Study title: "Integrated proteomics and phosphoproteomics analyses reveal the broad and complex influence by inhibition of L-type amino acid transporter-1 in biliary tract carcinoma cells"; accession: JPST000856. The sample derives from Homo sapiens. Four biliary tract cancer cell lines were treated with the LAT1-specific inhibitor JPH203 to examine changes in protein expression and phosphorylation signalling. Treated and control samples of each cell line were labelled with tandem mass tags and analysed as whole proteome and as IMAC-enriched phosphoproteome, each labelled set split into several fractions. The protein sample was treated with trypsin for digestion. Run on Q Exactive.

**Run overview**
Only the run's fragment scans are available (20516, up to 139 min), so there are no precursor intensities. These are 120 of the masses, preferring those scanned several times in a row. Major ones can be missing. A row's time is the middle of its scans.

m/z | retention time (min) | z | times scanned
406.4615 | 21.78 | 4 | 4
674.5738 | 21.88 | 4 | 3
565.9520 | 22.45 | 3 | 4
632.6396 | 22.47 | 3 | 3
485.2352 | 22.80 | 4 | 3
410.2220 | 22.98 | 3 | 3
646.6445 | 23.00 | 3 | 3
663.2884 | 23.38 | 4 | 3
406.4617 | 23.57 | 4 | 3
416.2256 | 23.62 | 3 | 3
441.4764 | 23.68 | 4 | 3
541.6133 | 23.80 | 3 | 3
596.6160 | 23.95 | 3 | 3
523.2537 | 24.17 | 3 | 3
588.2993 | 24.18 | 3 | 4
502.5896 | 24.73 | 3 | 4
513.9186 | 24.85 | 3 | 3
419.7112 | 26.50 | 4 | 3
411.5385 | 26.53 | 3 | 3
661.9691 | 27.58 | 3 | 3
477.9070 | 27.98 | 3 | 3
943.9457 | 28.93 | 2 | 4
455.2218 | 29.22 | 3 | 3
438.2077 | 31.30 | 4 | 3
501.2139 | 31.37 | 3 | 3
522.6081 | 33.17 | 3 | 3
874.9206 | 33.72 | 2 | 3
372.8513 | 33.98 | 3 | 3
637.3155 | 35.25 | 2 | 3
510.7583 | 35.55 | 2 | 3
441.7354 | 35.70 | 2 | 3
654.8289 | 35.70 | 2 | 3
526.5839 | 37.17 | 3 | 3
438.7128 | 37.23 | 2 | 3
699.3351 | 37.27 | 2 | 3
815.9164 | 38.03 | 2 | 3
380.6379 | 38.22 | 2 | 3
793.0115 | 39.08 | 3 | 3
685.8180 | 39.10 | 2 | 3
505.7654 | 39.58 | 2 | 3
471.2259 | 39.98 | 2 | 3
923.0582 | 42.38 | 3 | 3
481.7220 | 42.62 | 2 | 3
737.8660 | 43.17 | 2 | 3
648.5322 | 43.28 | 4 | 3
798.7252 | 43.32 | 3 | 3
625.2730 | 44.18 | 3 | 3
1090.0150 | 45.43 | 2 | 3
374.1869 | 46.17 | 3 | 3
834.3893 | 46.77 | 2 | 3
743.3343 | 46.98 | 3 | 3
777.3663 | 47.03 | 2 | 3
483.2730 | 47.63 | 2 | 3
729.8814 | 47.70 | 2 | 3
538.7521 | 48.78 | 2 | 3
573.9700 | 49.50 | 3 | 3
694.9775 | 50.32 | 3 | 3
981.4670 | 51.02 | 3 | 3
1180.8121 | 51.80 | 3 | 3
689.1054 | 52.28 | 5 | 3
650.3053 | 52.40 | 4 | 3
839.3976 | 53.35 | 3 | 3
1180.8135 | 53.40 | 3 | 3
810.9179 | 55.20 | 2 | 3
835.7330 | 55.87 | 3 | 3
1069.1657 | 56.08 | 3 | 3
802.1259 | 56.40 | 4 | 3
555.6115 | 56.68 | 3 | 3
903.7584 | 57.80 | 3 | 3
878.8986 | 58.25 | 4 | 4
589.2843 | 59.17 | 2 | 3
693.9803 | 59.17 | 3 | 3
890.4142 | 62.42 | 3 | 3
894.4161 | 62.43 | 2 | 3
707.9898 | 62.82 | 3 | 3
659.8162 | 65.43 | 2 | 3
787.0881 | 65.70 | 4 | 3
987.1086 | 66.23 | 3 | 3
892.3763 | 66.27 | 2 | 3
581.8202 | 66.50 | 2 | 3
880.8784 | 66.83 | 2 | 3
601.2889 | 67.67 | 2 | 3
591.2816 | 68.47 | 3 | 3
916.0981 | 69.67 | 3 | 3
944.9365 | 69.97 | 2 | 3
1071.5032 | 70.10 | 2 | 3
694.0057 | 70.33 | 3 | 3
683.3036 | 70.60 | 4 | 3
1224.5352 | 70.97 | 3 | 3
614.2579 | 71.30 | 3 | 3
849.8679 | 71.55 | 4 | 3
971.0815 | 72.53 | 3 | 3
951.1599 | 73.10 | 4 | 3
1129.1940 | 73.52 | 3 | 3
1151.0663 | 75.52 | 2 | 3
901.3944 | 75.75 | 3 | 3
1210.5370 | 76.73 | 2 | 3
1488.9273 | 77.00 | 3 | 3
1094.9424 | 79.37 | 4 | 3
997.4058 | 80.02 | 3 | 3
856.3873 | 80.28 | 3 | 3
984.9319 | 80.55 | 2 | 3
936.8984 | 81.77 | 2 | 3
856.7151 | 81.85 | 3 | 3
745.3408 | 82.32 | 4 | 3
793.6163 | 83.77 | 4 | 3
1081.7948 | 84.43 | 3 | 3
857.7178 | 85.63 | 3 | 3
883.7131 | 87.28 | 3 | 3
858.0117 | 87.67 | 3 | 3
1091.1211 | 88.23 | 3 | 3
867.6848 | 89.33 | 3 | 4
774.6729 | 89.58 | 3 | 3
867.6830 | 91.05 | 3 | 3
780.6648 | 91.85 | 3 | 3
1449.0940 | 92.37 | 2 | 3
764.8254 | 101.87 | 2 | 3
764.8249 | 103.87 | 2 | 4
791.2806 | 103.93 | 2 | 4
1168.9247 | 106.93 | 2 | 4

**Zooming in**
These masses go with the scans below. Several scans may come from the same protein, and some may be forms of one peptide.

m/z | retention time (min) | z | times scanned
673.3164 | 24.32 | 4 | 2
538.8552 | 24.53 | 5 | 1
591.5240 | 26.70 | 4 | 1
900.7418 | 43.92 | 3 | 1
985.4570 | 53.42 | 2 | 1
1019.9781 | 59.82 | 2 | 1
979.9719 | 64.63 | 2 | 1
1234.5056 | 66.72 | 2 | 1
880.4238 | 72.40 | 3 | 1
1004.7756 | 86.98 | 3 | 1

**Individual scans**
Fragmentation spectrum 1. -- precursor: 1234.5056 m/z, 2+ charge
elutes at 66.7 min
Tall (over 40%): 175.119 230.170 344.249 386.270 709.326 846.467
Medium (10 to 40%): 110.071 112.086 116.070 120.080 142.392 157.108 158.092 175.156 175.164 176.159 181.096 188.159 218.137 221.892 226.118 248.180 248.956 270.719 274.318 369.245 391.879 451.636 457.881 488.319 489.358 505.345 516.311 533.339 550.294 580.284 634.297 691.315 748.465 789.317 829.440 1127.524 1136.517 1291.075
Potential peptides:
1) [+229.1629]-RFPTDY[+79.9663]ASTS[+79.9663]EDEFGSNR: very weak
2) [+229.1629]-RFPTDY[+79.9663]AS[+79.9663]TSEDEFGSNR: very weak
3) [+229.1629]-RFPTDY[+79.9663]AST[+79.9663]SEDEFGSNR: very weak
4) [+229.1629]-RFPTDYAS[+79.9663]TS[+79.9663]EDEFGSNR: very weak
From: Centrosomal protein of 170 kDa (CEP170, Q5SW79), if the peptide is right
Identified fragments under the best match:
112.086 → imm. R-NH3
120.080 → imm. F
157.108 → y1-H2O
158.092 → y1-NH3
175.119 → y1
230.170 → cleaved tag
386.270 → b1
505.345 → a2
516.311 → b2-NH3
533.339 → b2
580.284 → y5
691.315 → y6-H2O
709.326 → y6
829.440 → b5-NH3
846.467 → b5

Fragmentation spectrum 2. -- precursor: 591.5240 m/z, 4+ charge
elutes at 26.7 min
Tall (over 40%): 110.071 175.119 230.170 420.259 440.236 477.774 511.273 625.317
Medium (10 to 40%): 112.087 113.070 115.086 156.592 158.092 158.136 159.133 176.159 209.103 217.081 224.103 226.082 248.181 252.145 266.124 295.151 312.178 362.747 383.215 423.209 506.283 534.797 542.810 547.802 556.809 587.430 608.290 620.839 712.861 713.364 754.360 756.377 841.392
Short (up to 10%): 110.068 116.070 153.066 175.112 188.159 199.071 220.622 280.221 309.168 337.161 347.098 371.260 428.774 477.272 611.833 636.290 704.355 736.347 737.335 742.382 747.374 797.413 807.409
Potential peptides:
1) [+229.1629]-K[+229.1629]HDDGTQS[+79.9663]DSENAGAHR: moderate
2) [+229.1629]-K[+229.1629]HDDGT[+79.9663]QSDSENAGAHR: very weak
From: Centrosomal protein of 170 kDa (CEP170, Q5SW79)
Identified fragments under the best match:
110.071 → imm. H
112.087 → imm. R-NH3
156.592 → y2^2
158.092 → y1-NH3
175.119 → y1
199.071 → internal-SE-H2O
209.103 → internal-AH
217.081 → internal-SE
220.622 → y4^2
230.170 → cleaved tag
266.124 → internal-GAH
295.151 → y2-NH3
312.178 → y2
337.161 → internal-AGAH
362.747 → b2^2
383.215 → y3
420.259 → b3^2
423.209 → y4-NH3
440.236 → y4
477.774 → b4^2
506.283 → b5^2
511.273 → y5
547.802 → b6-H2O^2
556.809 → b6^2
587.430 → b1
608.290 → y6-NH3
611.833 → b7-H2O^2
620.839 → b7^2
625.317 → y6
712.861 → b9-H3PO4^2
713.364 → b9-H3PO4^2+i
736.347 → y7-H2O
737.335 → y7-NH3
754.360 → y7
756.377 → b10-H3PO4^2
841.392 → y8

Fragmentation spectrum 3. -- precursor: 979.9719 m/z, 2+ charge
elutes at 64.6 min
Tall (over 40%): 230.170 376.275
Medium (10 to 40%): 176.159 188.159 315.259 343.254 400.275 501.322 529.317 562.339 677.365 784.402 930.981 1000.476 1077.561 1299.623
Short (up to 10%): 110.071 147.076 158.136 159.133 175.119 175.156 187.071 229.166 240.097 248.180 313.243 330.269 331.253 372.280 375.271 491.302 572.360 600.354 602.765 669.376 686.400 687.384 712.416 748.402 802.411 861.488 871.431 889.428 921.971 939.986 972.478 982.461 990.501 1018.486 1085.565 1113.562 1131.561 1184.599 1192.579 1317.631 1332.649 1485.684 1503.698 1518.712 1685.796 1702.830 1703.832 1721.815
Potential peptides:
1) [+229.1629]-LGEAS[+79.9663]DSELADADK[+229.1629]: moderate
2) [+229.1629]-LGEASDS[+79.9663]ELADADK[+229.1629]: very weak
From: Centrosomal protein of 170 kDa (CEP170, Q5SW79)
Identified fragments under the best match:
187.071 → internal-GE
230.170 → cleaved tag
315.259 → a1
343.254 → b1
372.280 → a2
376.275 → y1
400.275 → b2
491.302 → y2
501.322 → a3
529.317 → b3
562.339 → y3
572.360 → a4
600.354 → b4
669.376 → b5-H3PO4
677.365 → y4
748.402 → y5
784.402 → b6-H3PO4
861.488 → y6
871.431 → b7-H3PO4
930.981 → parent-H3PO4^2
1000.476 → b8-H3PO4
1077.561 → y8
1113.562 → b9-H3PO4
1184.599 → b10-H3PO4
1192.579 → y9
1299.623 → b11-H3PO4
1332.649 → y11-H3PO4
1485.684 → b13-H3PO4
1518.712 → y13-H3PO4

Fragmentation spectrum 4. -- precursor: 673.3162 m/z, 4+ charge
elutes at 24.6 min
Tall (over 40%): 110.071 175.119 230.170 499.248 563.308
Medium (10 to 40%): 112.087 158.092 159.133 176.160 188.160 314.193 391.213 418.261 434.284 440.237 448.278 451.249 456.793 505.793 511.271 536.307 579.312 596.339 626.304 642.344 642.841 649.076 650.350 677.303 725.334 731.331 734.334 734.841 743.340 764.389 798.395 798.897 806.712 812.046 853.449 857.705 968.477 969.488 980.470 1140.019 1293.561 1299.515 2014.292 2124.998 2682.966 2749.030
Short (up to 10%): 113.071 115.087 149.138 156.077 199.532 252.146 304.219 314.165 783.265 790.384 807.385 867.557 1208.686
Potential peptides:
1) [+229.1629]-GNK[+229.1629]HDDGTQS[+79.9663]DSENAGAHRR: moderate
2) [+229.1629]-GNK[+229.1629]HDDGT[+79.9663]QSDSENAGAHRR: very weak
From: Centrosomal protein of 170 kDa (CEP170, Q5SW79)
Identified fragments under the best match:
110.071 → imm. H
112.087 → imm. R-NH3
158.092 → y1-NH3
175.119 → y1
230.170 → cleaved tag
314.193 → y2-NH3
391.213 → y7^2
448.278 → b4^2
451.249 → y3-NH3
499.248 → y9^2
505.793 → b5^2
563.308 → b6^2
579.312 → y5-NH3
596.339 → y5
642.344 → b8^2
642.841 → b8^2+i
650.350 → y6-NH3
734.334 → y14-H3PO4^2
734.841 → y14-H3PO4^2+i
764.389 → y7-NH3
798.395 → b11-H3PO4^2
798.897 → b11-H3PO4^2+i
980.470 → y9-NH3
2124.998 → b17-H3PO4

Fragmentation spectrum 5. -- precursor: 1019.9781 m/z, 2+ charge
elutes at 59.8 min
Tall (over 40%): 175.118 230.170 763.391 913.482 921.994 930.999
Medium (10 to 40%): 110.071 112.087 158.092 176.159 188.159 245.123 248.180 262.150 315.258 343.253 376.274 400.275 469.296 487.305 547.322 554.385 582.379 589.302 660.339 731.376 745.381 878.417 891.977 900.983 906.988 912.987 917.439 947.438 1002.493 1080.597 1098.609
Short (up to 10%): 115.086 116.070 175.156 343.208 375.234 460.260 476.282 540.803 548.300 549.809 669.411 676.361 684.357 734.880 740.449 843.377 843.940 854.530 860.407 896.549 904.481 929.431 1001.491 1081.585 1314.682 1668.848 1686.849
Potential peptides:
1) [+229.1629]-LGSLS[+79.9663]ARSDS[+79.9663]EATISR: weak
2) [+229.1629]-LGS[+79.9663]LSARSDS[+79.9663]EATISR: very weak
3) [+229.1629]-LGSLS[+79.9663]ARS[+79.9663]DSEATISR: very weak
From: Centrosomal protein of 170 kDa (CEP170, Q5SW79)
Identified fragments under the best match:
112.087 → imm. R-NH3
158.092 → y1-NH3
175.118 → y1
230.170 → cleaved tag
245.123 → y2-NH3
262.150 → y2
315.258 → a1
343.253 → b1
375.234 → y3
400.275 → b2
469.296 → b3-H2O
476.282 → y4
487.305 → b3
547.322 → y5
549.809 → b9-H3PO4^2
582.379 → b4-H2O
669.411 → b5-H3PO4
676.361 → y6
740.449 → b6-H3PO4
745.381 → y7-H3PO4
860.407 → y8-H3PO4
896.549 → b7-H3PO4
947.438 → y9-H3PO4
1098.609 → b9-H3PO4

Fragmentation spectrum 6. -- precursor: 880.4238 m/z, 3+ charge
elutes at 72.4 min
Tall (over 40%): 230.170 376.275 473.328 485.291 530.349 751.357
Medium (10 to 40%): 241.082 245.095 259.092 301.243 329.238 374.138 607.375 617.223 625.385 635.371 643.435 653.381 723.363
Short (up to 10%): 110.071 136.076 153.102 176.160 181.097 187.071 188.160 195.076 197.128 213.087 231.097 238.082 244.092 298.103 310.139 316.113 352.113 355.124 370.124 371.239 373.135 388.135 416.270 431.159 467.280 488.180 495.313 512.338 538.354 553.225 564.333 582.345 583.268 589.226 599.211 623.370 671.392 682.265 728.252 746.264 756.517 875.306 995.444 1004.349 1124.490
Potential peptides:
1) [+229.1629]-VSS[+79.9663]PAPM[+15.9949]EGGEEEEELLGPK[+229.1629]: very strong
From: AT-rich interactive domain-containing protein 1A (ARID1A, O14497)
Identified fragments:
187.071 → internal-EG
230.170 → cleaved tag
231.097 → internal-EE-CO
241.082 → internal-EE-H2O
244.092 → internal-EGG
245.095 → internal-PM[+15.9949]
259.092 → internal-EE
298.103 → internal-GEE-H2O
301.243 → a1
316.113 → internal-GEE
329.238 → b1
370.124 → internal-EEE-H2O
373.135 → internal-EGGE
374.138 → internal-PM[+15.9949]E
376.275 → y1
388.135 → internal-EEE
416.270 → b2
431.159 → internal-PM[+15.9949]EG
473.328 → y2
485.291 → b3-H3PO4
488.180 → internal-PM[+15.9949]EGG
512.338 → y3-H2O
530.349 → y3
582.345 → b4-H3PO4
583.268 → b3
617.223 → internal-PM[+15.9949]EGGE
643.435 → y4
653.381 → b5-H3PO4
723.363 → a5
751.357 → b5
756.517 → y5
995.444 → b7
1124.490 → b8

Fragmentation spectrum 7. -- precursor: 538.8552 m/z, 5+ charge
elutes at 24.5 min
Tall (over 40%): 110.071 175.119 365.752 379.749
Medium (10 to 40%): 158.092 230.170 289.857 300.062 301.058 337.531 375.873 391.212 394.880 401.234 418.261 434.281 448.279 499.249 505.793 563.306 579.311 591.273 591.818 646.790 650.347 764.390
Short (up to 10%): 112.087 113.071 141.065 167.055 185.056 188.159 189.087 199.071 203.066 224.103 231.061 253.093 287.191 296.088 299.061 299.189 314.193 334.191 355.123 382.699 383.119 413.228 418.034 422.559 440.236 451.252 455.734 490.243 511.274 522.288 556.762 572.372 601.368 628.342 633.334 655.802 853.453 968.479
Potential peptides:
1) [+229.1629]-GNK[+229.1629]HDDGTQS[+79.9663]DSENAGAHRR: moderate
2) [+229.1629]-GNK[+229.1629]HDDGT[+79.9663]QSDSENAGAHRR: very weak
3) [+229.1629]-GNK[+229.1629]HDDGTQSDS[+79.9663]ENAGAHRR: very weak
From: Centrosomal protein of 170 kDa (CEP170, Q5SW79)
Identified fragments under the best match:
110.071 → imm. H
112.087 → imm. R-NH3
158.092 → y1-NH3
175.119 → y1
185.056 → internal-DS-H2O
203.066 → internal-DS
230.170 → cleaved tag
231.061 → internal-DD
253.093 → internal-HD
287.191 → b1
299.189 → b4^3
314.193 → y2-NH3
334.191 → y6^2
337.531 → b5^3
375.873 → b6^3
379.749 → b3^2
382.699 → y7-NH3^2
391.212 → y7^2
394.880 → b7^3
401.234 → b2
448.279 → b4^2
451.252 → y3-NH3
455.734 → y8^2
490.243 → y9-H2O^2
499.249 → y9^2
505.793 → b5^2
522.288 → y4-NH3
556.762 → y10^2
563.306 → b6^2
579.311 → y5-NH3
591.273 → y11-H3PO4^2
591.818 → b7^2
633.334 → b8-H2O^2
650.347 → y6-NH3
764.390 → y7-NH3

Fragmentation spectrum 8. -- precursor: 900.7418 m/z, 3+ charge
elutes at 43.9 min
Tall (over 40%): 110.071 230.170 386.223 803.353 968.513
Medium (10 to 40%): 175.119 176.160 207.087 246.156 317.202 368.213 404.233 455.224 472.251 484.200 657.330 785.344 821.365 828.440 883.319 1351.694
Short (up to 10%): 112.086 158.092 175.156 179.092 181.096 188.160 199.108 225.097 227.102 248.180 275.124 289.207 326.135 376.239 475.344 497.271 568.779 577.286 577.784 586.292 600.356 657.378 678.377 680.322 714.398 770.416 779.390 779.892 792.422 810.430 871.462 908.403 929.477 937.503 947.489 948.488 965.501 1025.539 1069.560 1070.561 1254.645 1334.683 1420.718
Potential peptides:
1) [+229.1629]-SS[+79.9663]PVNNHHS[+79.9663]PGQTPTLGQPEAR: strong
From: Centrosomal protein of 170 kDa (CEP170, Q5SW79) (or a close relative)
Identified fragments:
110.071 → imm. H
112.086 → imm. R-NH3
158.092 → y1-NH3
175.119 → y1
181.096 → internal-TP-H2O
199.108 → internal-TP
227.102 → internal-PE
230.170 → cleaved tag
246.156 → y2
275.124 → internal-HH
289.207 → a1
317.202 → b1
386.223 → b2-H3PO4
455.224 → y4-NH3
472.251 → y4
484.200 → b2
497.271 → internal-PTLGQ
657.330 → y6
680.322 → b4
770.416 → y7
779.390 → y15-H3PO4^2
779.892 → y15-H3PO4^2+i
810.430 → b6-H3PO4
871.462 → y8
908.403 → b6
947.489 → b7-H3PO4
948.488 → b7-H3PO4+i
968.513 → y9
1069.560 → y10
1070.561 → y10+i
1254.645 → y12
1351.694 → y13
1420.718 → y14-H3PO4

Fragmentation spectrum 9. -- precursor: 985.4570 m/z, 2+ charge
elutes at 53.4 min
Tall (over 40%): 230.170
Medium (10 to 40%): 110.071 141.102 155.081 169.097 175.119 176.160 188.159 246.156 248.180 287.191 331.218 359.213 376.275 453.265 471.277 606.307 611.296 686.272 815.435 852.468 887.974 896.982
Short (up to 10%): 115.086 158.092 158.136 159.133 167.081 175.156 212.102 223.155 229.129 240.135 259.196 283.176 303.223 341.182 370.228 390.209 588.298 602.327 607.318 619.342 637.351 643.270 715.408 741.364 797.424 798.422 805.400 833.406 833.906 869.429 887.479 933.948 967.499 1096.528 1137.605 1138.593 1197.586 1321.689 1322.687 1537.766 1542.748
Potential peptides:
1) [+229.1629]-GPS[+79.9663]PSPVGS[+79.9663]PASVAQSR: weak
2) [+229.1629]-GPSPS[+79.9663]PVGS[+79.9663]PASVAQSR: very weak
From: AT-rich interactive domain-containing protein 1A (ARID1A, O14497)
Identified fragments under the best match:
158.092 → y1-NH3
175.119 → y1
230.170 → cleaved tag
259.196 → a1
287.191 → b1
341.182 → internal-SPVG
390.209 → y3
453.265 → b3-H3PO4
637.351 → b5-H3PO4
797.424 → y8-H2O
798.422 → y8-NH3
815.435 → y8
1137.605 → y12-H3PO4
1321.689 → y14-H3PO4
1322.687 → y14-H3PO4+i

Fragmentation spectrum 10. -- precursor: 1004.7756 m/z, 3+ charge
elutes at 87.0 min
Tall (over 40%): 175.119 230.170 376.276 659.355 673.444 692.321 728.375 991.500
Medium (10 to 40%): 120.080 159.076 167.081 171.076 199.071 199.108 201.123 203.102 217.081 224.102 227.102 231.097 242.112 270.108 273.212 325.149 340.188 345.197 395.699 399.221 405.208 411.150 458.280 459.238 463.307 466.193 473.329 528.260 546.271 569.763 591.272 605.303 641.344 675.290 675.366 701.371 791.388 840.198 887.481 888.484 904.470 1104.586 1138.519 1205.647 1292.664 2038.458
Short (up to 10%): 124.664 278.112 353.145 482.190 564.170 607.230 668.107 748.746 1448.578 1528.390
Potential peptides:
1) [+229.1629]-DNSIS[+79.9663]PES[+79.9663]DVDTASTISLVTGETER: moderate
2) [+229.1629]-DNSIS[+79.9663]PESDVDT[+79.9663]ASTISLVTGETER: very weak
From: Centrosomal protein of 170 kDa (CEP170, Q5SW79)
Identified fragments under the best match:
159.076 → internal-AS
175.119 → y1
199.071 → internal-DT-H2O
199.108 → internal-PE-CO
201.123 → internal-SI
203.102 → internal-ET-CO
217.081 → internal-DT
227.102 → internal-PE
230.170 → cleaved tag
231.097 → internal-ET
345.197 → b1
405.208 → y3
459.238 → b2
528.260 → b3-H2O
546.271 → b3
591.272 → y5
641.344 → b4-H2O
659.355 → b4
675.290 → y6-NH3
692.321 → y6
728.375 → b5-H3PO4
791.388 → y7
904.470 → y8
991.500 → y9
1104.586 → y10
1292.664 → y12

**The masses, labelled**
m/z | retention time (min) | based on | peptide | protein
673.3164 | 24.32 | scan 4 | [+229.1629]-GNK[+229.1629]HDDGTQS[+79.9663]DSENAGAHRR (site uncertain) | CEP170
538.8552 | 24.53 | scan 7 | [+229.1629]-GNK[+229.1629]HDDGTQS[+79.9663]DSENAGAHRR (site uncertain) | CEP170
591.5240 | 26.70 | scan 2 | [+229.1629]-K[+229.1629]HDDGTQS[+79.9663]DSENAGAHR (site uncertain) | CEP170
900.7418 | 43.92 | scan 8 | [+229.1629]-SS[+79.9663]PVNNHHS[+79.9663]PGQTPTLGQPEAR | CEP170 (or a close relative)
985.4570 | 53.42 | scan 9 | [+229.1629]-GPS[+79.9663]PSPVGS[+79.9663]PASVAQSR (site uncertain) | ARID1A
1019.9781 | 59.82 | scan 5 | [+229.1629]-LGSLS[+79.9663]ARSDS[+79.9663]EATISR (site uncertain) | CEP170
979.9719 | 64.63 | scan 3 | [+229.1629]-LGEAS[+79.9663]DSELADADK[+229.1629] (site uncertain) | CEP170
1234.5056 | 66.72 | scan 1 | [+229.1629]-RFPTDY[+79.9663]ASTS[+79.9663]EDEFGSNR (only a guess) | CEP170, if the peptide is right
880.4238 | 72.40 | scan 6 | [+229.1629]-VSS[+79.9663]PAPM[+15.9949]EGGEEEEELLGPK[+229.1629] | ARID1A
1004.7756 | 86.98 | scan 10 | [+229.1629]-DNSIS[+79.9663]PES[+79.9663]DVDTASTISLVTGETER (site uncertain) | CEP170

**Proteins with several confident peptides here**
- Scans 2, 3, 4, 5, 7, 8 and 10: 6 peptides of Centrosomal protein of 170 kDa (CEP170, Q5SW79). These scans cover residues 370-389, 926-950, 1108-1121, 1158-1173 and 1521-1542 of its 1584 residues. 1 of the peptides could also come from a close relative. Scan 1 may belong here too.
- Scans 6 and 9: 2 peptides of AT-rich interactive domain-containing protein 1A (ARID1A, O14497). These scans cover residues 694-710 and 1753-1772 of its 2285 residues.